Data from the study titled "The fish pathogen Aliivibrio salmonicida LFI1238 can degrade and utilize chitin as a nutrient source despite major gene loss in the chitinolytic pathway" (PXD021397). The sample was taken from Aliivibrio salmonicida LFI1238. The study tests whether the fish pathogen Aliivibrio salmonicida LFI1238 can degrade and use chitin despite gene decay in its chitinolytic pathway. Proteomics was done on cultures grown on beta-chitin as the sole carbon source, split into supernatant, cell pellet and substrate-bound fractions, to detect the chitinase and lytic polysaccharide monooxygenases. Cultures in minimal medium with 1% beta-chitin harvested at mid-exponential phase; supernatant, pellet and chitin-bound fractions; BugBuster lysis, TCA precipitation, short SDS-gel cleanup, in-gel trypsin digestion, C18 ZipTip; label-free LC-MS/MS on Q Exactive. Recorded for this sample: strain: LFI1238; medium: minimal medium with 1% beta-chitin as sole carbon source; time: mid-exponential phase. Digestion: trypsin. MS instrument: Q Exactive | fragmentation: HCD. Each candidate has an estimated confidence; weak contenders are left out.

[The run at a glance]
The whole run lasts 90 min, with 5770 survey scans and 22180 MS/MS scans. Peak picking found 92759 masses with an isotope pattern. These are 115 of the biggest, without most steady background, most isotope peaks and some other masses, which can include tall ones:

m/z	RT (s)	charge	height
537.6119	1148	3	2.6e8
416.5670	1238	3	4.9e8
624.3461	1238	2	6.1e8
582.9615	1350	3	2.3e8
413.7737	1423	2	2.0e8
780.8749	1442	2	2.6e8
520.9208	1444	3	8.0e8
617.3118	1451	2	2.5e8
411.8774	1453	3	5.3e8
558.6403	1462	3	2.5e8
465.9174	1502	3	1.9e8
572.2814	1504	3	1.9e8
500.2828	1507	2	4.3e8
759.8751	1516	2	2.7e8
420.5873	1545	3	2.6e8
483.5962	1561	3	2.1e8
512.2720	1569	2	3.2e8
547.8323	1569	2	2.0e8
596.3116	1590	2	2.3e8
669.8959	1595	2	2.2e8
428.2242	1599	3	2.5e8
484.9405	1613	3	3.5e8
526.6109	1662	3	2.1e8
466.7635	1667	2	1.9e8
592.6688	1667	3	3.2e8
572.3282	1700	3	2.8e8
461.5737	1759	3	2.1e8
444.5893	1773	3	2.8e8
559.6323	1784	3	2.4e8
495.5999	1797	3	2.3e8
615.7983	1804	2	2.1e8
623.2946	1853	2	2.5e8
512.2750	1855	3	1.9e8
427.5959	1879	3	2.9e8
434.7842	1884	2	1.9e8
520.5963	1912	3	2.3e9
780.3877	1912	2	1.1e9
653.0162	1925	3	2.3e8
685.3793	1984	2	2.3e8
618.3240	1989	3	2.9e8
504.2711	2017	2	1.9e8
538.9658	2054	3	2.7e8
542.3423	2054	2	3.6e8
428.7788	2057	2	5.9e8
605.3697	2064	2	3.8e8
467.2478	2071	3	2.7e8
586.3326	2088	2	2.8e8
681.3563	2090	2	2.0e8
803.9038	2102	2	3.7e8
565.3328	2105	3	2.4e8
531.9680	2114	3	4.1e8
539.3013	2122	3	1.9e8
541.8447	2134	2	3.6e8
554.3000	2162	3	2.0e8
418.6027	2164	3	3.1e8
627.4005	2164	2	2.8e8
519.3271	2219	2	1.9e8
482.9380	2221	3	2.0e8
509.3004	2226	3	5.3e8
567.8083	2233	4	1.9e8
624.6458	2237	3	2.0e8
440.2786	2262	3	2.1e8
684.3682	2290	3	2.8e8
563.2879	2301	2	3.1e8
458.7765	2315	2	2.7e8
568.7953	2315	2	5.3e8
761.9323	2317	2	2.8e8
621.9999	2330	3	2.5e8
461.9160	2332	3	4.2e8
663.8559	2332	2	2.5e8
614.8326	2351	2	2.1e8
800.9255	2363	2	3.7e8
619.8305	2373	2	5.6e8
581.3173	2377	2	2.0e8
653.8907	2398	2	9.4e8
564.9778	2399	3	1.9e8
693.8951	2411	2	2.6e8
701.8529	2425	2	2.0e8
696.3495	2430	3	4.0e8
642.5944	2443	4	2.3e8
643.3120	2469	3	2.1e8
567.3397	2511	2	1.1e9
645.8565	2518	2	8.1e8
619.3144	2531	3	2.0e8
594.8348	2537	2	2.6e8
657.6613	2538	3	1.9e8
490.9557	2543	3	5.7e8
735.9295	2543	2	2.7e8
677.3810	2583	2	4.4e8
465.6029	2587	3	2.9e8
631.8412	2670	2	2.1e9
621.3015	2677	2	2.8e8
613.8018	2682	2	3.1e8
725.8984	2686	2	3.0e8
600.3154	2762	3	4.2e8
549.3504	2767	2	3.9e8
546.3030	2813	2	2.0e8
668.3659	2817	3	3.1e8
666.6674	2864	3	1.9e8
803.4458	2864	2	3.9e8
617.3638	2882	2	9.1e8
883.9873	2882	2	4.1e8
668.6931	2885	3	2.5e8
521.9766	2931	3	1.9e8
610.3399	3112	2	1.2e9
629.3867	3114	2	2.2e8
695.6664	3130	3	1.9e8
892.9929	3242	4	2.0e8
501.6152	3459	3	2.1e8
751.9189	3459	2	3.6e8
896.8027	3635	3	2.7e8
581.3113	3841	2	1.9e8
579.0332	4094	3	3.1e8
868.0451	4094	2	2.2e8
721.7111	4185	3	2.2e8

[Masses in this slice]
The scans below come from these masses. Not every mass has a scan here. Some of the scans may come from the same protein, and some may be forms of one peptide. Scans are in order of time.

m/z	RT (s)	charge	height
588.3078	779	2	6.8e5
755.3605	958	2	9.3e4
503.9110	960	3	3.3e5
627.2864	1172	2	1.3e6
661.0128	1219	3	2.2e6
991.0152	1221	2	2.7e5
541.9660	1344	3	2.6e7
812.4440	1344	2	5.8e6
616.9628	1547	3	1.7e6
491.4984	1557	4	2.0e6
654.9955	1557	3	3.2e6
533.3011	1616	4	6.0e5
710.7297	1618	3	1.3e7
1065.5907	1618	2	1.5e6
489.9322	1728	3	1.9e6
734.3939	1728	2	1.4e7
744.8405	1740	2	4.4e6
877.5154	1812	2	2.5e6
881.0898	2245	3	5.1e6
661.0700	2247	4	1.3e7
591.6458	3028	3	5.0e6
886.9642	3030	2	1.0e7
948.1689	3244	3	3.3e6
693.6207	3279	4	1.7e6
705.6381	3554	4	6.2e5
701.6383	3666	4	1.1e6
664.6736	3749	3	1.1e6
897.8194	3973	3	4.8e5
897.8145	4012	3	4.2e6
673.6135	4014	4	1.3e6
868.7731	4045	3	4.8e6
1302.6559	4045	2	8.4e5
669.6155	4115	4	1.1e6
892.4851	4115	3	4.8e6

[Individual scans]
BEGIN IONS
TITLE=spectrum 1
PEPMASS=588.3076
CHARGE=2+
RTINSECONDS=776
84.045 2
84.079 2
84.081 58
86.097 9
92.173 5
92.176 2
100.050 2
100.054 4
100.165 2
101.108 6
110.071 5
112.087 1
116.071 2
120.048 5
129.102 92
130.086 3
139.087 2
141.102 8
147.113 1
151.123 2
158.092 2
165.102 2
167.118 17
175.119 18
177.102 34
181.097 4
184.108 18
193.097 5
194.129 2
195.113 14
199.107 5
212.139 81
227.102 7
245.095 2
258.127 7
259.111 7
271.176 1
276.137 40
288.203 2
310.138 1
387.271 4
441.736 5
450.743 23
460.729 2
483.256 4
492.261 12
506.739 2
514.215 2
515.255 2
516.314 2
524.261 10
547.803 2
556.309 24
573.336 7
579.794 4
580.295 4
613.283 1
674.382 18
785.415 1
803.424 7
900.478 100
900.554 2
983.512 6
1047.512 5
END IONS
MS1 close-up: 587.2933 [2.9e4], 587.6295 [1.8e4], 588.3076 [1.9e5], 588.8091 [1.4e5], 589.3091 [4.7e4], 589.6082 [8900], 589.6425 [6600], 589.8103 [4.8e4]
Suggested sequence: KM[Oxidation]PETGEVIR (99%)
From: Enoyl-[acyl-carrier-protein] reductase [NADH] (fabV, B6EHQ2)
Assigned peaks: 84.045 imm. E-H2O, 84.081 imm. K-NH3, 86.097 imm. L/I, 101.108 a1, 112.087 imm. R-NH3, 158.092 y1-NH3, 175.119 y1, 199.107 internal PE-CO, 212.139 b2-CH4SO, 227.102 internal PE, 245.095 internal M[Oxidation]P, 258.127 b2-H2O, 259.111 b2-NH3, 271.176 y2-NH3, 276.137 b2, 288.203 y2, 387.271 y3, 441.736 y8-H2O^2, 450.743 y8^2, 492.261 y9-CH4SO^2, 514.215 internal PETGE, 515.255 y9-H2O^2, 516.314 y4, 524.261 y9^2, 556.309 y5-NH3, 573.336 y5, 579.794 precursor-NH3^2, 580.295 precursor-NH3^2+i, 613.283 internal PETGEV, 674.382 y6, 785.415 y7-H2O, 803.424 y7, 900.478 y8, 983.512 y9-CH4SO, 1047.512 y9

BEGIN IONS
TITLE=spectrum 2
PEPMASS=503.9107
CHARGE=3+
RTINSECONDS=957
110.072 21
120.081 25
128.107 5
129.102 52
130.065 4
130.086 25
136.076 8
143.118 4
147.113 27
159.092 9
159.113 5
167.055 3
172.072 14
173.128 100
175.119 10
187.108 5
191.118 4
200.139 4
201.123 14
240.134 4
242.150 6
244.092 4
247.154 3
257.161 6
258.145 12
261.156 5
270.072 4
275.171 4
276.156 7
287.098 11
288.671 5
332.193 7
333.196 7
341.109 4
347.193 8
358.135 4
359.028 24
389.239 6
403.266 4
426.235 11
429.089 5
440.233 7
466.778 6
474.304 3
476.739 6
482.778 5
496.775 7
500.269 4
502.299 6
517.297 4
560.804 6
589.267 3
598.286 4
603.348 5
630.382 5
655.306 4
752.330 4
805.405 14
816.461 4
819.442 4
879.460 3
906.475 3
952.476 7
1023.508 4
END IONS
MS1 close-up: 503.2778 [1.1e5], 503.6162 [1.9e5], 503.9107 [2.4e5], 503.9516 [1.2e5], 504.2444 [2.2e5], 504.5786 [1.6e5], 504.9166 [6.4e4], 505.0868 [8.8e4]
Suggested sequence: SLNGDAFSDEAKQK (99%)
From: Enoyl-[acyl-carrier-protein] reductase [NADH] (fabV, B6EHQ2)
Assigned peaks: 120.081 imm. F, 129.102 y1-H2O, 130.086 y1-NH3, 147.113 y1, 172.072 internal NG, 173.128 a2, 201.123 b2, 244.092 internal GDA, 257.161 y2-H2O, 258.145 y2-NH3, 275.171 y2, 287.098 internal NGD, 358.135 internal NGDA, 403.266 y3, 474.304 y4, 476.739 y8^2, 598.286 y11^2, 603.348 y5, 655.306 y12^2, 805.405 y7, 952.476 y8, 1023.508 y9
Probable second peptide in the scan: AKRHEAWIQLEK, charge 3, m/z 503.62; its peaks: 200.139 b2, 276.156 y2, 389.239 y3, 517.297 y4, 630.382 y5, 816.461 y6, 879.460 b7

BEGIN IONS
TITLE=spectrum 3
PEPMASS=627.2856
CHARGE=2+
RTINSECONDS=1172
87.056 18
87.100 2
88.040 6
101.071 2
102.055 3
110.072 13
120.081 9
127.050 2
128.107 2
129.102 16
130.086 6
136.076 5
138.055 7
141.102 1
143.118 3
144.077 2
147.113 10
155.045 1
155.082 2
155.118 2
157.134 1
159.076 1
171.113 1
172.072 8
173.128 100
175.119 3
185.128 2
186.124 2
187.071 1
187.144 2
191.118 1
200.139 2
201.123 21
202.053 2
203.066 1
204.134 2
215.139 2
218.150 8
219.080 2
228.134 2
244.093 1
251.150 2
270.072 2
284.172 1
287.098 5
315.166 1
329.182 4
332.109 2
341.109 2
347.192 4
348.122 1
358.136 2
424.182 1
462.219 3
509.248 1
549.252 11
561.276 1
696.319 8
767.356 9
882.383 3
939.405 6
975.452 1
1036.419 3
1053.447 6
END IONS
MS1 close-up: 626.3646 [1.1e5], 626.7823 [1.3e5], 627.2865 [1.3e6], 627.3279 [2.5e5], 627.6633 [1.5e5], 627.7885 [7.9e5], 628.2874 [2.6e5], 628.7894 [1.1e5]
Against scan 2, this peptide measures about 256.15 Da lighter. Recurring here: scan 2's b2 and y1. Shifted by that mass: that scan's y4 to 218.150 (y2 here), y5 to 347.192 (y3 here), y7 to 549.252 (y5 here), y8 to 696.319 (y6 here), y9 to 767.356 (y7 here).
Suggested sequence: SLNGDAFSDEAK (99%)
From: Enoyl-[acyl-carrier-protein] reductase [NADH] (fabV, B6EHQ2)
Assigned peaks: 87.056 imm. N, 88.040 imm. D, 102.055 imm. E, 120.081 imm. F, 129.102 y1-H2O, 130.086 y1-NH3, 144.077 internal NG-CO, 147.113 y1, 159.076 internal DA-CO, 172.072 internal NG, 173.128 a2, 187.071 internal DA, 200.139 y2-H2O, 201.123 b2, 203.066 internal SD, 218.150 y2, 228.134 internal LN, 244.093 internal GDA, 287.098 internal NGD, 315.166 b3, 329.182 y3-H2O, 332.109 internal SDE, 347.192 y3, 358.136 internal NGDA, 462.219 y4, 549.252 y5, 696.319 y6, 767.356 y7, 882.383 y8, 939.405 y9, 1036.419 b10, 1053.447 y10

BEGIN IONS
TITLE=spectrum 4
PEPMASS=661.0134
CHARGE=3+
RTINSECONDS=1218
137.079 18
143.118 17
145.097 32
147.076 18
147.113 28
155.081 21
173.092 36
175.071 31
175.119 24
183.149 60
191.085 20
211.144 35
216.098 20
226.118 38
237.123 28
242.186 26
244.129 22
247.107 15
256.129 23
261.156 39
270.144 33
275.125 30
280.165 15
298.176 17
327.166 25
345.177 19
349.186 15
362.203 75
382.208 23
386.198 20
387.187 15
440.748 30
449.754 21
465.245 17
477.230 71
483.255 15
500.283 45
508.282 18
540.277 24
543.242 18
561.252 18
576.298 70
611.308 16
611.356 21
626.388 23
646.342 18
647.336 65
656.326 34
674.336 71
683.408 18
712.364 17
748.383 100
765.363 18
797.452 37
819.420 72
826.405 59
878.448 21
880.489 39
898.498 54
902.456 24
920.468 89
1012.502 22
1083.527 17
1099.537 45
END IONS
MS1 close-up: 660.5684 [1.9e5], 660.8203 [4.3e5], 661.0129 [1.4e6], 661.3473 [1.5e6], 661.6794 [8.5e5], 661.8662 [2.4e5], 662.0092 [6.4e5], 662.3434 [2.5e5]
Suggested sequence: SSLKPIGNTYTATAVDTNK (99%)
From: Enoyl-[acyl-carrier-protein] reductase [NADH] (fabV, B6EHQ2)
Assigned peaks: 147.076 a2, 147.113 y1, 173.092 y3-NH3^2, 175.071 b2, 183.149 internal PI-CO, 211.144 internal PI, 216.098 internal NT, 242.186 internal LK, 244.129 y2-NH3, 261.156 y2, 270.144 b3-H2O, 345.177 y3-NH3, 362.203 y3, 382.208 internal PIGN, 387.187 internal TAVD, 440.748 b9-H2O^2, 449.754 b9^2, 477.230 y4, 483.255 internal PIGNT, 576.298 y5, 626.388 b6, 647.336 y6, 683.408 b7, 748.383 y7, 797.452 b8, 819.420 y8, 880.489 b9-H2O, 898.498 b9, 902.456 y9-H2O, 920.468 y9, 1083.527 y10

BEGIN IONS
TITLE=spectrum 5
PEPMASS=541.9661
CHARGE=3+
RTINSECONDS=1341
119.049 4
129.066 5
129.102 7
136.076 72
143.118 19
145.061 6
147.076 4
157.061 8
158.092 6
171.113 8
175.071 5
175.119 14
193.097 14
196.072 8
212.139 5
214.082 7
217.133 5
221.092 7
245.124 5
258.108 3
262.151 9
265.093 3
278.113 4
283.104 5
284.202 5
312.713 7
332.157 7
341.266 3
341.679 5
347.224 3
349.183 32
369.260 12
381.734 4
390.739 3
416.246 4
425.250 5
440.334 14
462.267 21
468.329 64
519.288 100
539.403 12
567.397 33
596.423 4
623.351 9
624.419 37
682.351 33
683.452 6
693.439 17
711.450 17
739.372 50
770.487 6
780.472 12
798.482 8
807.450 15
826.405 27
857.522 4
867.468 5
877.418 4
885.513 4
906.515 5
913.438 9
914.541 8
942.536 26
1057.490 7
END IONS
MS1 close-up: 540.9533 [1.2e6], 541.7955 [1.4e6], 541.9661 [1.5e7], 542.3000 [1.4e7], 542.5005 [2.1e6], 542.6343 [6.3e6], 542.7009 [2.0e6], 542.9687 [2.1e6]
Suggested sequence: RVLVVGSSSGYGLSSR (99%)
From: Enoyl-[acyl-carrier-protein] reductase [NADH] (fabV, B6EHQ2)
Assigned peaks: 136.076 imm. Y, 143.118 internal GL-CO, 145.061 internal GS, 147.076 internal SS-CO, 157.061 internal SS-H2O, 158.092 y1-NH3, 171.113 internal GL, 175.071 internal SS, 175.119 y1, 193.097 internal GY-CO, 221.092 internal GY, 245.124 y2-NH3, 262.151 y2, 278.113 internal GYG, 284.202 b5^2, 312.713 b6^2, 332.157 y3-NH3, 341.266 a3, 341.679 y6^2, 347.224 b7-H2O^2, 349.183 y3, 369.260 b3, 390.739 b8-H2O^2, 440.334 a4, 462.267 y4, 468.329 b4, 519.288 y5, 539.403 a5, 567.397 b5, 596.423 a6, 624.419 b6, 682.351 y6, 683.452 a7, 693.439 b7-H2O, 711.450 b7, 739.372 y7, 770.487 a8, 780.472 b8-H2O, 798.482 b8, 826.405 y8, 857.522 a9, 885.513 b9, 913.438 y9, 914.541 a10, 942.536 b10, 1057.490 y11

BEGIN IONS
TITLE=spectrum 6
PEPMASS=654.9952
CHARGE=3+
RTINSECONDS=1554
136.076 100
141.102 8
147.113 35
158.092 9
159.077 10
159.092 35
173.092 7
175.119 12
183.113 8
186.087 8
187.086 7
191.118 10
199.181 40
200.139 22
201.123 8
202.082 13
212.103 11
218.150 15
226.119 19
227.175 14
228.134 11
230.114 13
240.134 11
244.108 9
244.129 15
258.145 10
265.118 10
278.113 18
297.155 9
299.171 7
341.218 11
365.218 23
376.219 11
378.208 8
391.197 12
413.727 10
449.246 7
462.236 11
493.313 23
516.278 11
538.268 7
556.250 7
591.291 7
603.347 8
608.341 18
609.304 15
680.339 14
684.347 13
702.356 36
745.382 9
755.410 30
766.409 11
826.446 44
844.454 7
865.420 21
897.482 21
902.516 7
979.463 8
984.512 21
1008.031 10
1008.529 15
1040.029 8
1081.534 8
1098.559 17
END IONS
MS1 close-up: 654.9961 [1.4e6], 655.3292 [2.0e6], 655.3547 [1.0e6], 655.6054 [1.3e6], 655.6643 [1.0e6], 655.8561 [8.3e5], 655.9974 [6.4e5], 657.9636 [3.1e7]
Suggested sequence: KTGTAGWYNSAAFDKFAK (99%)
From: Enoyl-[acyl-carrier-protein] reductase [NADH] (fabV, B6EHQ2)
Assigned peaks: 136.076 imm. Y, 147.113 y1, 159.077 internal TG, 159.092 imm. W, 173.092 internal TA, 183.113 y3^2, 200.139 y2-H2O, 201.123 y2-NH3, 202.082 internal NS, 212.103 internal GTA-H2O, 218.150 y2, 230.114 internal GTA, 244.108 internal GW, 244.129 internal DK, 278.113 internal YN, 365.218 y3, 378.208 y6^2, 391.197 internal FDK, 413.727 y7^2, 449.246 y8^2, 462.236 internal AFDK, 493.313 y4, 516.278 b6, 538.268 internal FDKF, 608.341 y5, 684.347 b7-H2O, 702.356 b7, 755.410 y6, 826.446 y7, 865.420 b8, 897.482 y8, 979.463 b9, 984.512 y9, 1081.534 y10-NH3, 1098.559 y10

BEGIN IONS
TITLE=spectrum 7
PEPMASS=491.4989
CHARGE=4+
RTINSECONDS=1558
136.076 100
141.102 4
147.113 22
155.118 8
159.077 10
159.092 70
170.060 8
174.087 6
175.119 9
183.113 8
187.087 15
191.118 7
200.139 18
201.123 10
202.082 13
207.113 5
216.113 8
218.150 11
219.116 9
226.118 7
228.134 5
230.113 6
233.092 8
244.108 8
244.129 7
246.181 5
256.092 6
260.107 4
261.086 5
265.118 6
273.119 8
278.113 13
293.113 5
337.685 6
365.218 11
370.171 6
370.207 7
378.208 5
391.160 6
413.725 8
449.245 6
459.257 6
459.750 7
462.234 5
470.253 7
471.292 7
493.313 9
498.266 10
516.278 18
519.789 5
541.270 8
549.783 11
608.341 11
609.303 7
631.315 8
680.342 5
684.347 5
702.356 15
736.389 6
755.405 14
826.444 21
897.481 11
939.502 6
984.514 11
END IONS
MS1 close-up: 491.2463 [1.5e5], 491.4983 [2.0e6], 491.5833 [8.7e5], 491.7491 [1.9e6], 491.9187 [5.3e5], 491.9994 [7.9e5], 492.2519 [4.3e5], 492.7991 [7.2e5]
Same neutral mass as scan 6, at another charge and at about the same time. Recurring here: that scan's y5, y6, y6^2, y7, y7^2, y8, y8^2 and y9.
Suggested sequence: KTGTAGWYNSAAFDKFAK (99%)
From: Enoyl-[acyl-carrier-protein] reductase [NADH] (fabV, B6EHQ2)
Assigned peaks: 136.076 imm. Y, 147.113 y1, 159.077 internal TG, 159.092 imm. W, 174.087 internal NS-CO, 183.113 y3^2, 200.139 y2-H2O, 201.123 y2-NH3, 202.082 internal NS, 216.113 internal GW-CO, 218.150 y2, 230.113 internal GTA, 244.108 internal GW, 244.129 internal DK, 273.119 internal NSA, 278.113 internal YN, 365.218 y3, 370.207 b4-H2O, 378.208 y6^2, 413.725 y7^2, 449.245 y8^2, 459.257 b5, 462.234 internal AFDK, 493.313 y4, 498.266 b6-H2O, 516.278 b6, 541.270 y10-NH3^2, 549.783 y10^2, 608.341 y5, 631.315 y11^2, 684.347 b7-H2O, 702.356 b7, 755.405 y6, 826.444 y7, 897.481 y8, 984.514 y9

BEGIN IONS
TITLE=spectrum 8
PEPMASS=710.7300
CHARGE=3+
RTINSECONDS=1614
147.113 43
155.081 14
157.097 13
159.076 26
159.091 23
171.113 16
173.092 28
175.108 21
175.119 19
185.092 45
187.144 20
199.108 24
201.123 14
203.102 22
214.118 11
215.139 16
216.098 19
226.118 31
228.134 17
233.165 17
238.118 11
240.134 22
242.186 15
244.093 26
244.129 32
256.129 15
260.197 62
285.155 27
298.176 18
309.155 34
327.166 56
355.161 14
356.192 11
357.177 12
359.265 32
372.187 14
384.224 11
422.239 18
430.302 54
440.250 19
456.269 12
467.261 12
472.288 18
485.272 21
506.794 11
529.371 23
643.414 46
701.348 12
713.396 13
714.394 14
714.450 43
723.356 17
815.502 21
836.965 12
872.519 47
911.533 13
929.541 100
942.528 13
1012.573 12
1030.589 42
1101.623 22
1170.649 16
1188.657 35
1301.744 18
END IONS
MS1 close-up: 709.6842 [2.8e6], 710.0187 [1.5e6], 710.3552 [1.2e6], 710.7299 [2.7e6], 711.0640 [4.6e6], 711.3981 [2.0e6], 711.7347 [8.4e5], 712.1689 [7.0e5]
Suggested sequence: AATTLNEKLSATGGTANVAVLK (98%)
From: Enoyl-[acyl-carrier-protein] reductase [NADH] (fabV, B6EHQ2)
Assigned peaks: 147.113 y1, 155.081 internal AT-H2O, 159.076 internal SA, 171.113 internal VA, 173.092 internal AT, 175.108 internal TT-CO, 185.092 internal TT-H2O, 187.144 internal TL-CO, 201.123 internal LS, 203.102 internal TT, 214.118 internal NV, 215.139 internal TL, 216.098 internal TGG, 226.118 b3-H2O, 228.134 internal LN, 242.186 y2-H2O, 244.093 internal NE, 244.129 b3, 260.197 y2, 285.155 internal ANV, 327.166 b4-H2O, 356.192 internal ANVA, 357.177 internal LNE, 359.265 y3, 372.187 internal NEK, 384.224 internal NVAV, 430.302 y4, 440.250 b5-H2O, 456.269 y10-H2O^2, 485.272 internal LNEK, 506.794 y11-H2O^2, 529.371 y5, 643.414 y6, 701.348 b7, 714.450 y7, 815.502 y8, 836.965 y17^2, 872.519 y9, 911.533 y10-H2O, 929.541 y10, 942.528 b9, 1012.573 y11-H2O, 1030.589 y11, 1101.623 y12, 1170.649 y13-H2O, 1188.657 y13, 1301.744 y14

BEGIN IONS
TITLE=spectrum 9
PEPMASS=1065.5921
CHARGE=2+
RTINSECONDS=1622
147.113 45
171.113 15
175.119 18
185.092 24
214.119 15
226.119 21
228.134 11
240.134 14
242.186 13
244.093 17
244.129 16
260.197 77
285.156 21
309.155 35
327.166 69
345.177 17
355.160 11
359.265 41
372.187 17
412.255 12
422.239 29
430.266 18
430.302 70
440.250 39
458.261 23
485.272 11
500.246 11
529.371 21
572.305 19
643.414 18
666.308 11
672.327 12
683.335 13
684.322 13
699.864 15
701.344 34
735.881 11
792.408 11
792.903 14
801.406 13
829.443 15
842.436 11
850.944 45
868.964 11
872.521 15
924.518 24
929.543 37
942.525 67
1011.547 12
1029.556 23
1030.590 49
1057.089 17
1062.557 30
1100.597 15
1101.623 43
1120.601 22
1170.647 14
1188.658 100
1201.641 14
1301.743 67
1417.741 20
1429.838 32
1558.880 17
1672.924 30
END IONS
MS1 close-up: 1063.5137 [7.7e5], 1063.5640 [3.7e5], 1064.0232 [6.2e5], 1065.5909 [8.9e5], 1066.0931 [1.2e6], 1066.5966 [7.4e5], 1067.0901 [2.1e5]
The same neutral mass as scan 8, in a different charge state and at about the same time. Recurring here: that scan's y5, y6, y9, y10, y11, y12, y13 and y14.
Suggested sequence: AATTLNEKLSATGGTANVAVLK (99%)
From: Enoyl-[acyl-carrier-protein] reductase [NADH] (fabV, B6EHQ2)
Assigned peaks: 147.113 y1, 171.113 internal VA, 214.119 internal NV, 226.119 b3-H2O, 228.134 internal LN, 242.186 y2-H2O, 244.093 internal NE, 244.129 b3, 260.197 y2, 285.156 internal ANV, 327.166 b4-H2O, 345.177 b4, 359.265 y3, 372.187 internal NEK, 430.266 a5, 430.302 y4, 440.250 b5-H2O, 458.261 b5, 485.272 internal LNEK, 529.371 y5, 572.305 b6, 643.414 y6, 683.335 b7-H2O, 684.322 b7-NH3, 699.864 b15-H2O^2, 701.344 b7, 735.881 b16-NH3^2, 792.408 b17-H2O^2, 792.903 b17-NH3^2, 801.406 b17^2, 829.443 b8, 842.436 b18-NH3^2, 850.944 b18^2, 872.521 y9, 924.518 b9-H2O, 929.543 y10, 942.525 b9, 1011.547 b10-H2O, 1029.556 b10, 1030.590 y11, 1100.597 b11, 1101.623 y12, 1170.647 y13-H2O, 1188.658 y13, 1201.641 b12, 1301.743 y14, 1429.838 y15, 1558.880 y16, 1672.924 y17

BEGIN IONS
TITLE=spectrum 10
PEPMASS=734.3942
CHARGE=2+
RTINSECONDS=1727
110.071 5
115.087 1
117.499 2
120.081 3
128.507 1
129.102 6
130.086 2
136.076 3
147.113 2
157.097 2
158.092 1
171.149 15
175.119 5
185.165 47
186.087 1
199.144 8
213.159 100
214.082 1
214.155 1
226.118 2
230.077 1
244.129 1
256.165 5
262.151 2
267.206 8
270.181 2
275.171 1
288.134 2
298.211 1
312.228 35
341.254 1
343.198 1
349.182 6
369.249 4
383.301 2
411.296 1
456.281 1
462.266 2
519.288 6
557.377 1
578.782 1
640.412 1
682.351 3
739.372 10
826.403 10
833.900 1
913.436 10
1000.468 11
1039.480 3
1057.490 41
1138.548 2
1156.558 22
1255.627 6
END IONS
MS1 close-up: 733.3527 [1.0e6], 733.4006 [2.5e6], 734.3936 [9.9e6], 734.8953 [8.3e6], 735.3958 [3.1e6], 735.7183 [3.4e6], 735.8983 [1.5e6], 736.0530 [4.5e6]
Compared with scan 5, the neutral mass is about 156.10 Da lighter. The peaks in common include scan 5's y3, y4, y5, y6, y7, y8, y9 and y11. Moved by the same mass: scan 5's b3 to 213.159 (b2 here), b4 to 312.228 (b3 here), b5 to 411.296 (b4 here).
Suggested sequence: VLVVGSSSGYGLSSR (99%)
From: Enoyl-[acyl-carrier-protein] reductase [NADH] (fabV, B6EHQ2)
Assigned peaks: 129.102 internal VG-CO, 136.076 imm. Y, 157.097 internal VG, 158.092 y1-NH3, 171.149 internal VV-CO, 175.119 y1, 185.165 a2, 199.144 internal VV, 213.159 b2, 226.118 internal VGS-H2O, 244.129 internal VGS, 256.165 internal VVG, 262.151 y2, 312.228 b3, 343.198 internal VVGS, 349.182 y3, 369.249 internal LVVG, 383.301 a4, 411.296 b4, 462.266 y4, 519.288 y5, 578.782 y12^2, 682.351 y6, 739.372 y7, 826.403 y8, 913.436 y9, 1000.468 y10, 1039.480 y11-H2O, 1057.490 y11, 1138.548 y12-H2O, 1156.558 y12, 1255.627 y13

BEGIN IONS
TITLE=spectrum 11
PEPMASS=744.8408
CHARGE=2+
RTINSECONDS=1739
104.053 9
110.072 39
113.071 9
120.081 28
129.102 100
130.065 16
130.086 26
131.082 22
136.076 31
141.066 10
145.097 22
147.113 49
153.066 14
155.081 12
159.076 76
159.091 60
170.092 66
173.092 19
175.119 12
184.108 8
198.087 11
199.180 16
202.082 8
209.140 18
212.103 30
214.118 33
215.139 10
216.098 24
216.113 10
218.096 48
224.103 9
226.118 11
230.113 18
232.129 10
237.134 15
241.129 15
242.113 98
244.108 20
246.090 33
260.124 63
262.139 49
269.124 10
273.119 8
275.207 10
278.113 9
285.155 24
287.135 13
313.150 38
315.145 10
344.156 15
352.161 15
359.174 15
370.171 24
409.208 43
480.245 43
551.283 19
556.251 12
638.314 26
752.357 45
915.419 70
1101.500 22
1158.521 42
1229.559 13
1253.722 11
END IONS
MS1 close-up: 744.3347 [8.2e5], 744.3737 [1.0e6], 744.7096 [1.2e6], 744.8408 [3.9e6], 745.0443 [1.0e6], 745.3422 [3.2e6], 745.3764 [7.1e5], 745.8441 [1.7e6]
Suggested sequence: TGTAGWYNSAAFDK (99%)
From: Enoyl-[acyl-carrier-protein] reductase [NADH] (fabV, B6EHQ2)
Assigned peaks: 120.081 imm. F, 129.102 y1-H2O, 130.086 y1-NH3, 131.082 a2, 136.076 imm. Y, 141.066 b2-H2O, 145.097 internal TA-CO, 147.113 y1, 155.081 internal TA-H2O, 159.076 b2, 159.091 imm. W, 173.092 internal TA, 202.082 internal NS, 212.103 internal GTA-H2O, 216.113 internal GW-CO, 230.113 internal GTA, 232.129 a3, 242.113 b3-H2O, 244.108 internal GW, 260.124 b3, 262.139 y2, 273.119 internal NSA, 278.113 internal YN, 287.135 internal GTAG, 313.150 b4-H2O, 315.145 internal AGW, 344.156 internal NSAA, 370.171 b5-H2O, 409.208 y3, 480.245 y4, 551.283 y5, 556.251 b6-H2O, 638.314 y6, 752.357 y7, 915.419 y8, 1101.500 y9, 1158.521 y10, 1229.559 y11

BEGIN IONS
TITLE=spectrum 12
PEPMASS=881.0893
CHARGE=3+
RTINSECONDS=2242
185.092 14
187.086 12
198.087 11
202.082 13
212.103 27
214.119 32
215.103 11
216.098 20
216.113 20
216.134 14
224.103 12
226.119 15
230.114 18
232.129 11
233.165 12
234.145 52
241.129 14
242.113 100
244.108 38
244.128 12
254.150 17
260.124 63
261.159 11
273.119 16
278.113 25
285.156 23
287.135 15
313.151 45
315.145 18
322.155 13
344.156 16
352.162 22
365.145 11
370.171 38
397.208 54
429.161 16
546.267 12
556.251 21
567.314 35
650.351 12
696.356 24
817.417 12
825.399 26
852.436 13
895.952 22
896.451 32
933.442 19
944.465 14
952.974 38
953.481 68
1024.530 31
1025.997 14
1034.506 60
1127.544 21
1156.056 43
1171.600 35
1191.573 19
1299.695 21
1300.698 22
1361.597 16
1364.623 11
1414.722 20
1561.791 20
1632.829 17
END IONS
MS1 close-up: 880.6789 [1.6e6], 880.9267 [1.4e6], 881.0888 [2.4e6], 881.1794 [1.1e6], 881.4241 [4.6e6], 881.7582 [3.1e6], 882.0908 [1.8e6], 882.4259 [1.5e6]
Against scan 11, this peptide measures about 1152.58 Da heavier. Shared peaks include scan 11's b3. Shifted by that mass: that scan's y1 to 1299.695 (y11 here), y2 to 1414.722 (y12 here), y3 to 1561.791 (y13 here), y4 to 1632.829 (y14 here).
Suggested sequence: TGTAGWYNSAAFDKFAKEEGLYSK (99%)
From: Enoyl-[acyl-carrier-protein] reductase [NADH] (fabV, B6EHQ2)
Assigned peaks: 202.082 internal NS, 212.103 internal GTA-H2O, 216.113 internal GW-CO, 216.134 y2-H2O, 230.114 internal GTA, 232.129 a3, 234.145 y2, 242.113 b3-H2O, 244.108 internal GW, 244.128 internal DK, 260.124 b3, 273.119 internal NSA, 278.113 internal YN, 287.135 internal GTAG, 313.151 b4-H2O, 315.145 internal AGW, 344.156 internal NSAA, 365.145 internal YNS, 370.171 b5-H2O, 397.208 y3, 556.251 b6-H2O, 567.314 y5, 650.351 y11^2, 696.356 y6, 825.399 y7, 852.436 y15^2, 895.952 y16^2, 896.451 y16^2+i, 944.465 y17-NH3^2, 952.974 y17^2, 953.481 y17^2+i, 1024.530 y9, 1025.997 y18-NH3^2, 1034.506 y18^2, 1127.544 y19^2, 1156.056 y20^2, 1171.600 y10, 1191.573 y21^2, 1299.695 y11, 1300.698 y11+i, 1414.722 y12, 1561.791 y13, 1632.829 y14

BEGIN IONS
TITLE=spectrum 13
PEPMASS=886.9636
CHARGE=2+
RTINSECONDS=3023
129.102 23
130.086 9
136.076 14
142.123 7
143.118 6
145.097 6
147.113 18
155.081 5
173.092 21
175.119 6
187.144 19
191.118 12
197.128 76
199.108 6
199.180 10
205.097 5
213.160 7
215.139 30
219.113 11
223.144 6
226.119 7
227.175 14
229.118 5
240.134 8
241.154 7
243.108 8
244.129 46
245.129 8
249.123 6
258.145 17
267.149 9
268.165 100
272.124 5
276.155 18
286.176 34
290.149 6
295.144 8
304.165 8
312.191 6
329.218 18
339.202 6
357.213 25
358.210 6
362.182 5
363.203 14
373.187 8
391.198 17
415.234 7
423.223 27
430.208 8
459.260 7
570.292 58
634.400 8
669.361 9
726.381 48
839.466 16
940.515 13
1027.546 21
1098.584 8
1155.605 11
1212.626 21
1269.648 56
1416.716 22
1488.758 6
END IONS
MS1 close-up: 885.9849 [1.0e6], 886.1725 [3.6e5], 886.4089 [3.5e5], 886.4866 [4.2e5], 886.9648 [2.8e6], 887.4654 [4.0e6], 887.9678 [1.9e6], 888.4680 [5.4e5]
Suggested sequence: ITAAFGGGASTIGVFFEK (99%)
From: Enoyl-[acyl-carrier-protein] reductase [NADH] (fabV, B6EHQ2)
Assigned peaks: 129.102 y1-H2O, 130.086 y1-NH3, 145.097 internal TA-CO, 147.113 y1, 155.081 internal TA-H2O, 173.092 internal TA, 187.144 a2, 191.118 internal AF-CO, 197.128 b2-H2O, 205.097 internal FG, 215.139 b2, 219.113 internal AF, 226.119 internal TAA-H2O, 243.108 internal GGGA, 244.129 internal TAA, 258.145 y2-H2O, 267.149 internal FF-CO, 268.165 b3-H2O, 276.155 y2, 286.176 b3, 290.149 internal AAF, 295.144 internal FF, 304.165 internal GVF, 329.218 a4, 339.202 b4-H2O, 357.213 b4, 391.198 internal TAAF, 423.223 y3, 570.292 y4, 669.361 y5, 726.381 y6, 839.466 y7, 940.515 y8, 1027.546 y9, 1098.584 y10, 1155.605 y11, 1212.626 y12, 1269.648 y13, 1416.716 y14

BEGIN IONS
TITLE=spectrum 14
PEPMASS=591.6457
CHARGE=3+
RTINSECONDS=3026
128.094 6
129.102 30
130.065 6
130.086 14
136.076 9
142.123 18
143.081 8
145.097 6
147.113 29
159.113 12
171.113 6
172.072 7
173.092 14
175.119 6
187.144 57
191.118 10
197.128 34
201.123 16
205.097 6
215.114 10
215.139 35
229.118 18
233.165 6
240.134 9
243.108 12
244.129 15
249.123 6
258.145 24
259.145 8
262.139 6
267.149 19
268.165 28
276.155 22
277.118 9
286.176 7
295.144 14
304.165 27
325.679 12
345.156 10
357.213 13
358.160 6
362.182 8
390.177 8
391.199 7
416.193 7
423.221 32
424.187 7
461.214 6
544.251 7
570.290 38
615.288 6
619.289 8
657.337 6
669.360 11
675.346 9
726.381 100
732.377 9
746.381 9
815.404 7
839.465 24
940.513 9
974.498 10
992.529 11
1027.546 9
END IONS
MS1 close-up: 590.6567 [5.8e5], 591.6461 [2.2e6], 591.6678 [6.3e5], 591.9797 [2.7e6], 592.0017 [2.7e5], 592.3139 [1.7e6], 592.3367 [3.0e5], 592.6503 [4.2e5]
The same neutral mass as scan 13, in a different charge state and at about the same time. Shared peaks include scan 13's y2, y3, y4, y5, y6, y7, y8 and y9.
Suggested sequence: ITAAFGGGASTIGVFFEK (99%)
From: Enoyl-[acyl-carrier-protein] reductase [NADH] (fabV, B6EHQ2)
Assigned peaks: 129.102 y1-H2O, 130.086 y1-NH3, 143.081 internal AA, 145.097 internal TA-CO, 147.113 y1, 171.113 internal IG, 172.072 internal GGG, 173.092 internal TA, 187.144 a2, 197.128 b2-H2O, 205.097 internal FG, 215.139 b2, 243.108 internal GGGA, 244.129 internal TAA, 249.123 internal FE-CO, 258.145 y2-H2O, 267.149 internal FF-CO, 268.165 b3-H2O, 276.155 y2, 277.118 internal FE, 286.176 b3, 295.144 internal FF, 304.165 internal GVF, 357.213 b4, 391.199 internal TAAF, 423.221 y3, 424.187 internal FFE, 570.290 y4, 657.337 b8-H2O, 669.360 y5, 675.346 b8, 726.381 y6, 746.381 b9, 815.404 b10-H2O, 839.465 y7, 940.513 y8, 1027.546 y9

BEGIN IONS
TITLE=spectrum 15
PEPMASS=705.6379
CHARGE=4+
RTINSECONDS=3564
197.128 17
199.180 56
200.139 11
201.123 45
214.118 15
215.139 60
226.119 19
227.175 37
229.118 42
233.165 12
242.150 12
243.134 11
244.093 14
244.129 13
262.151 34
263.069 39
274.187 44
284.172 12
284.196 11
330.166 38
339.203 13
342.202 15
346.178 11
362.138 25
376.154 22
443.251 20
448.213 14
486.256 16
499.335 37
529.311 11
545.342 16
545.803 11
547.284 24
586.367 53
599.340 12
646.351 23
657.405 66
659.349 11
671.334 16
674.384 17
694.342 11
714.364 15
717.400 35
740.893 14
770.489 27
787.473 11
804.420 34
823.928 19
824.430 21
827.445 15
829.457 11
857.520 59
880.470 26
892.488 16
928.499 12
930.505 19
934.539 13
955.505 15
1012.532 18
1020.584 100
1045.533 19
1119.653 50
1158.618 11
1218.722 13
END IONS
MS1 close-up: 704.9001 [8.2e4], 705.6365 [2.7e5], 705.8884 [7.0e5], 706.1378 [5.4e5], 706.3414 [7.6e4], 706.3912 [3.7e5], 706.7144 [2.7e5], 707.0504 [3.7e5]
Suggested sequence: TIDLIKEDLGQIDM[Oxidation]VVYSLASPVRK (99%)
From: Enoyl-[acyl-carrier-protein] reductase [NADH] (fabV, B6EHQ2)
Assigned peaks: 197.128 b2-H2O, 215.139 b2, 330.166 b3, 342.202 internal IDL, 346.178 internal M[Oxidation]VV, 362.138 internal DM[Oxidation]V, 376.154 internal IDM[Oxidation], 443.251 b4, 486.256 internal IKED, 499.335 y4, 586.367 y5, 657.405 y6, 740.893 y13^2, 770.489 y7, 857.520 y8, 928.499 b8, 1020.584 y9, 1119.653 y10, 1218.722 y11
Probable second peptide in the scan: LIVNLQDYLDTGLFLDHK, charge 3, m/z 706.38; its peaks: 227.175 b2, 284.172 y2, 659.349 y5, 829.457 y7, 930.505 y8, 1045.533 y9, 1158.618 y10

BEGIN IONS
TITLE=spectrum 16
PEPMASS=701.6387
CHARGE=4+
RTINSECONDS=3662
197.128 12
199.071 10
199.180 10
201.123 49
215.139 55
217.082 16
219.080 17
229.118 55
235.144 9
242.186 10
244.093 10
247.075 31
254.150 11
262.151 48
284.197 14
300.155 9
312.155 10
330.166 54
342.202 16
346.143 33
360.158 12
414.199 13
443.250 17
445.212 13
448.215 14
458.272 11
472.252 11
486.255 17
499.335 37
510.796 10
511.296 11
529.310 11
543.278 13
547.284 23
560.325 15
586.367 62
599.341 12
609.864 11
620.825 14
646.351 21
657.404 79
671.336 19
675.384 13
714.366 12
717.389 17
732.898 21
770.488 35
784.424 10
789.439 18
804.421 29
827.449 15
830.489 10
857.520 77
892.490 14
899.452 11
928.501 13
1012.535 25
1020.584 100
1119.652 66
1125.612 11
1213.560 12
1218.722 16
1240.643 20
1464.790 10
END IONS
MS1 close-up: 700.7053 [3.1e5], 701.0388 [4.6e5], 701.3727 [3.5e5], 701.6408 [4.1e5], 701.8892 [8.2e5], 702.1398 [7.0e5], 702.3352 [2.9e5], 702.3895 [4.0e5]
Compared with scan 15, the neutral mass is about 16.00 Da lighter. Shared peaks include that scan's y4, y5, y6, y7, y8, y9, y10 and y11. Moved by the same mass, divided by the ion's charge: scan 15's y13^2 to 732.898.
Suggested sequence: TIDLIKEDLGQIDMVVYSLASPVRK (99%)
From: Enoyl-[acyl-carrier-protein] reductase [NADH] (fabV, B6EHQ2)
Assigned peaks: 197.128 b2-H2O, 201.123 internal SL, 215.139 b2, 219.080 internal DM-CO, 229.118 internal ID, 242.186 internal IK, 247.075 internal DM, 312.155 b3-H2O, 330.166 b3, 342.202 internal IDL, 346.143 internal DMV, 360.158 internal IDM, 414.199 internal DLGQ, 443.250 b4, 445.212 internal DMVV, 486.255 internal IKED, 499.335 y4, 510.796 y9^2, 511.296 y9^2+i, 560.325 y10^2, 586.367 y5, 609.864 y11^2, 657.404 y6, 675.384 y12^2, 732.898 y13^2, 770.488 y7, 789.439 y14^2, 857.520 y8, 928.501 b8, 1020.584 y9, 1119.652 y10, 1218.722 y11, 1464.790 y13

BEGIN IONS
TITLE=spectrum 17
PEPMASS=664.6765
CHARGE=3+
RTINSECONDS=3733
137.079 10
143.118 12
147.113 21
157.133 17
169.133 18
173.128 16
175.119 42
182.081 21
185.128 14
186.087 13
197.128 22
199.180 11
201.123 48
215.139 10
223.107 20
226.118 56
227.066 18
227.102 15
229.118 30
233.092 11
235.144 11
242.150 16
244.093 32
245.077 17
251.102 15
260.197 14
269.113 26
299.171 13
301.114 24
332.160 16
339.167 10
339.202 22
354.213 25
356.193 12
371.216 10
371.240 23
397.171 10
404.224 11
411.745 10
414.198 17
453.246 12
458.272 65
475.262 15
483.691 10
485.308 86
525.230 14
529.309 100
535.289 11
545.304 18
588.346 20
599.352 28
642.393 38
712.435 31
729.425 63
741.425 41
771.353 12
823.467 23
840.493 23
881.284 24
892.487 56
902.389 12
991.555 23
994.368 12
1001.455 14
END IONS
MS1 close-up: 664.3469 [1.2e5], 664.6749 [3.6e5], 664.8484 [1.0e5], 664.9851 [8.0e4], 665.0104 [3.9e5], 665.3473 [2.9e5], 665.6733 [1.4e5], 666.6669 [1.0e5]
Suggested sequence: EDLGQIDMVVYSLASPVR (99%)
From: Enoyl-[acyl-carrier-protein] reductase [NADH] (fabV, B6EHQ2)
Assigned peaks: 175.119 y1, 227.066 b2-H2O, 245.077 b2, 299.171 internal LGQ, 354.213 y3-NH3, 371.240 y3, 397.171 b4-H2O, 414.198 internal DLGQ, 458.272 y4, 525.230 b5-H2O, 529.309 y5, 642.393 y6, 729.425 y7, 771.353 b7, 892.487 y8, 902.389 b8, 991.555 y9, 1001.455 b9

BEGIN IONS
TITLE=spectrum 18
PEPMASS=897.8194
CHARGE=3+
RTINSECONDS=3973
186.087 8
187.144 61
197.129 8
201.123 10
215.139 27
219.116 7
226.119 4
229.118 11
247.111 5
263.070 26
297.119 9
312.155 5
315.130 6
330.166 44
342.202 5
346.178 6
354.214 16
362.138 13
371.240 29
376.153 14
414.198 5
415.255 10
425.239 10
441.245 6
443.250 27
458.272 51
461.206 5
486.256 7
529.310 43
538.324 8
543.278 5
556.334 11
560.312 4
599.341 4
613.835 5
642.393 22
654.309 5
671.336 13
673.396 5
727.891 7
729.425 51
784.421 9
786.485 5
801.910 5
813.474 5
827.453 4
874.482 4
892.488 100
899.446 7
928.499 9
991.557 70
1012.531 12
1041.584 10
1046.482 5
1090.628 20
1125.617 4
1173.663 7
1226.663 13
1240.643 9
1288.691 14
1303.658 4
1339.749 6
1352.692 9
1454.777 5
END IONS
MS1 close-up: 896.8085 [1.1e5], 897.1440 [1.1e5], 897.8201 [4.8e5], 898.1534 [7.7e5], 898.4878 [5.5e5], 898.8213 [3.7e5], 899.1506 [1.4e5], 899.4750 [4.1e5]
Compared with scan 15, this peptide measures about 128.09 Da lighter. Recurring here: scan 15's b2, b3, b4 and b8. Moved by the same mass: that scan's y4 to 371.240 (y3 here), y5 to 458.272 (y4 here), y6 to 529.310 (y5 here), y7 to 642.393 (y6 here), y8 to 729.425 (y7 here).
Suggested sequence: TIDLIKEDLGQIDM[Oxidation]VVYSLASPVR (90%)
From: Enoyl-[acyl-carrier-protein] reductase [NADH] (fabV, B6EHQ2)
Assigned peaks: 186.087 internal GQ, 187.144 a2, 197.129 b2-H2O, 201.123 internal SL, 215.139 b2, 219.116 internal M[Oxidation]V-CO, 229.118 internal ID, 247.111 internal M[Oxidation]V, 263.070 internal DM[Oxidation], 312.155 b3-H2O, 330.166 b3, 342.202 internal IDL, 346.178 internal M[Oxidation]VV, 354.214 y3-NH3, 362.138 internal DM[Oxidation]V, 371.240 y3, 376.153 internal IDM[Oxidation], 414.198 internal DLGQ, 415.255 a4, 425.239 b4-H2O, 441.245 y4-NH3, 443.250 b4, 458.272 y4, 461.206 internal DM[Oxidation]VV, 486.256 internal IKED, 529.310 y5, 538.324 b5-H2O, 556.334 b5, 613.835 b11^2, 642.393 y6, 727.891 b13^2, 729.425 y7, 813.474 b7, 874.482 y8-H2O, 892.488 y8, 928.499 b8, 991.557 y9, 1041.584 b9, 1090.628 y10, 1173.663 y11-CH4SO, 1226.663 b11, 1288.691 y12-CH4SO, 1339.749 b12, 1352.692 y12, 1454.777 b13

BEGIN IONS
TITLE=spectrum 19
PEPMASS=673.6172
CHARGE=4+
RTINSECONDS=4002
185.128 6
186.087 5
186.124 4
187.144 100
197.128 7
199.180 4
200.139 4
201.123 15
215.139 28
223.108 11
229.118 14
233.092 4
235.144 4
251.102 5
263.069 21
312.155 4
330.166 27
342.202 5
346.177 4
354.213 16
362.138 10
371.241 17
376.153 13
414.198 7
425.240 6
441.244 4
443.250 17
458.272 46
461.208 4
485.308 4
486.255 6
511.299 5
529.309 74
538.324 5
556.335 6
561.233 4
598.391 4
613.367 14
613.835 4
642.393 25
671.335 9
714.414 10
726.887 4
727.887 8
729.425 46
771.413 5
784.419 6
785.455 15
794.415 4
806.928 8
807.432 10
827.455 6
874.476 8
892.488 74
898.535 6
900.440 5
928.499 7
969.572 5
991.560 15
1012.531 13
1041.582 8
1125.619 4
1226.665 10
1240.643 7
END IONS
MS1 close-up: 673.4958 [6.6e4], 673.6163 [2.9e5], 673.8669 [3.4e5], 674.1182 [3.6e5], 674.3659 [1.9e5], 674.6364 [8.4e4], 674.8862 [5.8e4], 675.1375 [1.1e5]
The same neutral mass as scan 18, in a different charge state and at about the same time. The peaks in common include that scan's b13^2, y3, y4, y5, y6, y7, y8 and y9.
Suggested sequence: TIDLIKEDLGQIDM[Oxidation]VVYSLASPVR (90%)
From: Enoyl-[acyl-carrier-protein] reductase [NADH] (fabV, B6EHQ2)
Assigned peaks: 185.128 internal LA, 186.087 internal GQ, 186.124 y3^2, 187.144 a2, 197.128 b2-H2O, 201.123 internal SL, 215.139 b2, 223.108 internal YS-CO, 229.118 internal ID, 233.092 internal YS-H2O, 251.102 internal YS, 263.069 internal DM[Oxidation], 312.155 b3-H2O, 330.166 b3, 342.202 internal IDL, 346.177 internal M[Oxidation]VV, 354.213 y3-NH3, 362.138 internal DM[Oxidation]V, 371.241 y3, 376.153 internal IDM[Oxidation], 414.198 internal DLGQ, 425.240 b4-H2O, 441.244 y4-NH3, 443.250 b4, 458.272 y4, 461.208 internal DM[Oxidation]VV, 486.255 internal IKED, 511.299 y5-H2O, 529.309 y5, 538.324 b5-H2O, 556.335 b5, 613.835 b11^2, 642.393 y6, 727.887 b13^2, 729.425 y7, 874.476 y8-H2O, 892.488 y8, 928.499 b8, 991.560 y9, 1041.582 b9, 1226.665 b11

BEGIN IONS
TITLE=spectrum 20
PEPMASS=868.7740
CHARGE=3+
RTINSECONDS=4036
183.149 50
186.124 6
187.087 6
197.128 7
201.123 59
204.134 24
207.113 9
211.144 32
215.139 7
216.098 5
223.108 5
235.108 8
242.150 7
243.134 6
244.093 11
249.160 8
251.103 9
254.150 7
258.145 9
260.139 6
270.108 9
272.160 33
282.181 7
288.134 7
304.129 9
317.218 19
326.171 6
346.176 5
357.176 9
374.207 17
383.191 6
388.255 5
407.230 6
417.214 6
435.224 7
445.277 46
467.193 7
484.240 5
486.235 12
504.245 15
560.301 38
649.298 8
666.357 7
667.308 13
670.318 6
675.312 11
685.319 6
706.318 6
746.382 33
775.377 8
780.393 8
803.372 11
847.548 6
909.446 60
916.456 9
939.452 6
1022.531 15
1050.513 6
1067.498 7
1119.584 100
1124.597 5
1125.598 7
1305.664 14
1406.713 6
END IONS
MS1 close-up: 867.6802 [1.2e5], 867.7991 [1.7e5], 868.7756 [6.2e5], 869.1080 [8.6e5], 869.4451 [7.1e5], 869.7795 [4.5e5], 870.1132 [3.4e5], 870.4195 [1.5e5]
Suggested sequence: TVAYSYIGTELTWPIYWDGALGK (99%)
From: Enoyl-[acyl-carrier-protein] reductase [NADH] (fabV, B6EHQ2)
Assigned peaks: 183.149 internal PI-CO, 186.124 y2-H2O, 197.128 internal LT-H2O, 201.123 b2, 204.134 y2, 207.113 internal AY-CO, 211.144 internal PI, 215.139 internal LT, 223.108 internal YS-CO, 235.108 internal AY, 242.150 internal GAL, 243.134 internal EL, 244.093 internal DGA, 251.103 internal YS, 254.150 b3-H2O, 260.139 internal TW-CO, 272.160 b3, 288.134 internal TW, 317.218 y3, 357.176 internal DGAL, 374.207 internal PIY, 388.255 y4, 407.230 a4, 417.214 b4-H2O, 435.224 b4, 445.277 y5, 504.245 b5-H2O, 560.301 y6, 667.308 b6-H2O, 675.312 internal PIYWD, 685.319 b6, 746.382 y7, 780.393 b7-H2O, 909.446 y8, 1022.531 y9, 1067.498 b10-H2O, 1119.584 y10, 1305.664 y11, 1406.713 y12

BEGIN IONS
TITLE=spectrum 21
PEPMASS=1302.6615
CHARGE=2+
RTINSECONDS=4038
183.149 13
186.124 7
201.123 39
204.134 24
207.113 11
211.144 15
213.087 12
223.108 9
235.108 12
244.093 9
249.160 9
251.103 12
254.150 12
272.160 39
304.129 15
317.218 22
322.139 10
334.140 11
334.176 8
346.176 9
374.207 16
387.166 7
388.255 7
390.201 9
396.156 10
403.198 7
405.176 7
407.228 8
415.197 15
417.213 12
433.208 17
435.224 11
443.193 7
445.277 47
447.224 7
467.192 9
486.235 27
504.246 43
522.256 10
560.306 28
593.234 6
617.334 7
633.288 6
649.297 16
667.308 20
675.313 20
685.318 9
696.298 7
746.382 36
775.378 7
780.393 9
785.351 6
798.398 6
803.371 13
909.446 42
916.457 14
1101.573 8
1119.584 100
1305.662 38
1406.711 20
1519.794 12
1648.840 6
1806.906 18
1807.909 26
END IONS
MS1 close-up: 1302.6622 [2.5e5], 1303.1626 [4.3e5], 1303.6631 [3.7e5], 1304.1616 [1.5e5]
Same neutral mass as scan 20, in a different charge state and at about the same time. Recurring here: that scan's y4, y5, y6, y7, y8, y10, y11 and y12.
Suggested sequence: TVAYSYIGTELTWPIYWDGALGK (99%)
From: Enoyl-[acyl-carrier-protein] reductase [NADH] (fabV, B6EHQ2)
Assigned peaks: 183.149 internal PI-CO, 186.124 y2-H2O, 201.123 b2, 204.134 y2, 207.113 internal AY-CO, 211.144 internal PI, 223.108 internal YS-CO, 235.108 internal AY, 244.093 internal DGA, 251.103 internal YS, 254.150 b3-H2O, 272.160 b3, 304.129 internal AYS-H2O, 317.218 y3, 322.139 internal AYS, 334.176 internal VAY, 374.207 internal PIY, 388.255 y4, 407.228 a4, 417.213 b4-H2O, 435.224 b4, 445.277 y5, 504.246 b5-H2O, 522.256 b5, 560.306 y6, 667.308 b6-H2O, 675.313 internal PIYWD, 685.318 b6, 746.382 y7, 780.393 b7-H2O, 798.398 b7, 909.446 y8, 1101.573 y10-H2O, 1119.584 y10, 1305.662 y11, 1406.711 y12, 1519.794 y13, 1648.840 y14, 1806.906 y16, 1807.909 y16+i

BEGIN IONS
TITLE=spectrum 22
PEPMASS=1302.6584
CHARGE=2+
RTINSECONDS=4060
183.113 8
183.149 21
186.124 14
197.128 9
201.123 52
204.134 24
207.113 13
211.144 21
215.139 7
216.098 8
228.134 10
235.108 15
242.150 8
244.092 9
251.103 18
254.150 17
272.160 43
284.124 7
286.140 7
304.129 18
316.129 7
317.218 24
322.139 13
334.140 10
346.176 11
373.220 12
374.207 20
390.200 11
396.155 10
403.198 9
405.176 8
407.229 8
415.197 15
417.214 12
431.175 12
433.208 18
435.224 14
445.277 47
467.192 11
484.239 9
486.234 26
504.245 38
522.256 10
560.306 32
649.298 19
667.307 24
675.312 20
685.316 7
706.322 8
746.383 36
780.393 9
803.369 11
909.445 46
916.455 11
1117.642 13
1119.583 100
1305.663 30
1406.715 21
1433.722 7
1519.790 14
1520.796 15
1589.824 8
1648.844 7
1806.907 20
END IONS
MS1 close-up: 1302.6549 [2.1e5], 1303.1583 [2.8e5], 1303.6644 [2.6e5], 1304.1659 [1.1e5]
The same neutral mass as scan 20, at another charge and at about the same time. The peaks in common include that scan's y3, y5, y6, y7, y8, y10, y11 and y12.
Suggested sequence: TVAYSYIGTELTWPIYWDGALGK (99%)
From: Enoyl-[acyl-carrier-protein] reductase [NADH] (fabV, B6EHQ2)
Assigned peaks: 183.113 b2-H2O, 183.149 internal PI-CO, 186.124 y2-H2O, 197.128 internal LT-H2O, 201.123 b2, 204.134 y2, 207.113 internal AY-CO, 211.144 internal PI, 215.139 internal LT, 235.108 internal AY, 242.150 internal GAL, 244.092 internal DGA, 251.103 internal YS, 254.150 b3-H2O, 272.160 b3, 304.129 internal AYS-H2O, 317.218 y3, 322.139 internal AYS, 374.207 internal PIY, 407.229 a4, 417.214 b4-H2O, 435.224 b4, 445.277 y5, 504.245 b5-H2O, 522.256 b5, 560.306 y6, 667.307 b6-H2O, 675.312 internal PIYWD, 685.316 b6, 746.383 y7, 780.393 b7-H2O, 909.445 y8, 1119.583 y10, 1305.663 y11, 1406.715 y12, 1519.790 y13, 1520.796 y13+i, 1648.844 y14, 1806.907 y16

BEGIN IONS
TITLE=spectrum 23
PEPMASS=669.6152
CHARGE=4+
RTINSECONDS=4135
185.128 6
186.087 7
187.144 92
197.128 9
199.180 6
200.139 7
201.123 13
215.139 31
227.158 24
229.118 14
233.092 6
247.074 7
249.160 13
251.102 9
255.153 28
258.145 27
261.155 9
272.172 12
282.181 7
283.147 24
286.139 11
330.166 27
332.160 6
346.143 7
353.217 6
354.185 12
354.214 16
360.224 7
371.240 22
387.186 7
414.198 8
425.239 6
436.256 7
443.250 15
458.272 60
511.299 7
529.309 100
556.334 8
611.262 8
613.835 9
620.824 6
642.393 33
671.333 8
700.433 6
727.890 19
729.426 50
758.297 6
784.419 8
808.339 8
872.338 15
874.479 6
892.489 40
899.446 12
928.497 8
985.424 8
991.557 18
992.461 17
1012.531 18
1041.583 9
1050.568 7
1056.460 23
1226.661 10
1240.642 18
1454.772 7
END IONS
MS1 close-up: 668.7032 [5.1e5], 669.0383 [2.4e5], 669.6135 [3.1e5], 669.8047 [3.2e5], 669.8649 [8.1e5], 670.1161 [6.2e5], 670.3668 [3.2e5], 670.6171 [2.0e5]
Against scan 18, the neutral mass is about 16.00 Da lighter. Recurring here: scan 18's b13^2, y3, y4, y5, y6, y7, y8 and y9.
Suggested sequence: TIDLIKEDLGQIDMVVYSLASPVR (99%)
From: Enoyl-[acyl-carrier-protein] reductase [NADH] (fabV, B6EHQ2)
Assigned peaks: 185.128 internal LA, 186.087 internal GQ, 187.144 a2, 197.128 b2-H2O, 201.123 internal SL, 215.139 b2, 229.118 internal ID, 233.092 internal YS-H2O, 247.074 internal DM, 251.102 internal YS, 258.145 internal KE, 286.139 internal DLG, 330.166 b3, 346.143 internal DMV, 354.214 y3-NH3, 371.240 y3, 414.198 internal DLGQ, 425.239 b4-H2O, 443.250 b4, 458.272 y4, 511.299 y5-H2O, 529.309 y5, 556.334 b5, 613.835 b11^2, 642.393 y6, 727.890 b13^2, 729.426 y7, 874.479 y16^2, 892.489 y8, 928.497 b8, 991.557 y9, 1041.583 b9, 1226.661 b11, 1454.772 b13

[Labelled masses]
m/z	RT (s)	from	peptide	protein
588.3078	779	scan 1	KM[Oxidation]PETGEVIR	fabV
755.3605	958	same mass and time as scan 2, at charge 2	SLNGDAFSDEAKQK	fabV
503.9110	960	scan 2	SLNGDAFSDEAKQK	fabV
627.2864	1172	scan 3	SLNGDAFSDEAK	fabV
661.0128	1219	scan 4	SSLKPIGNTYTATAVDTNK	fabV
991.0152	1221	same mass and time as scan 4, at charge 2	SSLKPIGNTYTATAVDTNK	fabV
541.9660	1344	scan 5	RVLVVGSSSGYGLSSR	fabV
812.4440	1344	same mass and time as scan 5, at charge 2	RVLVVGSSSGYGLSSR	fabV
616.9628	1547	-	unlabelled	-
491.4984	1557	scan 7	KTGTAGWYNSAAFDKFAK	fabV
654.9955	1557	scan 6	KTGTAGWYNSAAFDKFAK	fabV
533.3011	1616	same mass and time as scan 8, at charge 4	AATTLNEKLSATGGTANVAVLK	fabV
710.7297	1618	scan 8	AATTLNEKLSATGGTANVAVLK	fabV
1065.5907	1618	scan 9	AATTLNEKLSATGGTANVAVLK	fabV
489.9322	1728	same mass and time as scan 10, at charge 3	VLVVGSSSGYGLSSR	fabV
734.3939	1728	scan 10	VLVVGSSSGYGLSSR	fabV
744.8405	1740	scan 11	TGTAGWYNSAAFDK	fabV
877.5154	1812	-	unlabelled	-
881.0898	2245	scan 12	TGTAGWYNSAAFDKFAKEEGLYSK	fabV
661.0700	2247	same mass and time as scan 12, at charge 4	TGTAGWYNSAAFDKFAKEEGLYSK	fabV
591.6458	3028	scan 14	ITAAFGGGASTIGVFFEK	fabV
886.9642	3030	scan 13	ITAAFGGGASTIGVFFEK	fabV
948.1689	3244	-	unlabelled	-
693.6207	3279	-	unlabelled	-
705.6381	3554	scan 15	TIDLIKEDLGQIDM[Oxidation]VVYSLASPVRK	fabV
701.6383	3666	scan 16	TIDLIKEDLGQIDMVVYSLASPVRK	fabV
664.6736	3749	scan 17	EDLGQIDMVVYSLASPVR	fabV
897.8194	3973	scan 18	TIDLIKEDLGQIDM[Oxidation]VVYSLASPVR	fabV
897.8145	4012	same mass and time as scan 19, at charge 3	TIDLIKEDLGQIDM[Oxidation]VVYSLASPVR	fabV
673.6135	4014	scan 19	TIDLIKEDLGQIDM[Oxidation]VVYSLASPVR	fabV
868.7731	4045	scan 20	TVAYSYIGTELTWPIYWDGALGK	fabV
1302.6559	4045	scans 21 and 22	TVAYSYIGTELTWPIYWDGALGK	fabV
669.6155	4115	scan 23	TIDLIKEDLGQIDMVVYSLASPVR	fabV
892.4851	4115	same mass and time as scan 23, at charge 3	TIDLIKEDLGQIDMVVYSLASPVR	fabV

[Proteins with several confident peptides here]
- Scans 1, 2, 3, 4, 5, 6, 7, 8, 9, 10, 11, 12, 13, 14, 15, 16, 17, 18, 19, 20, 21, 22 and 23: 15 peptides of Enoyl-[acyl-carrier-protein] reductase [NADH] (fabV, B6EHQ2). These scans cover residues 43-76, 82-173, 220-242 and 250-271 of its 400 residues.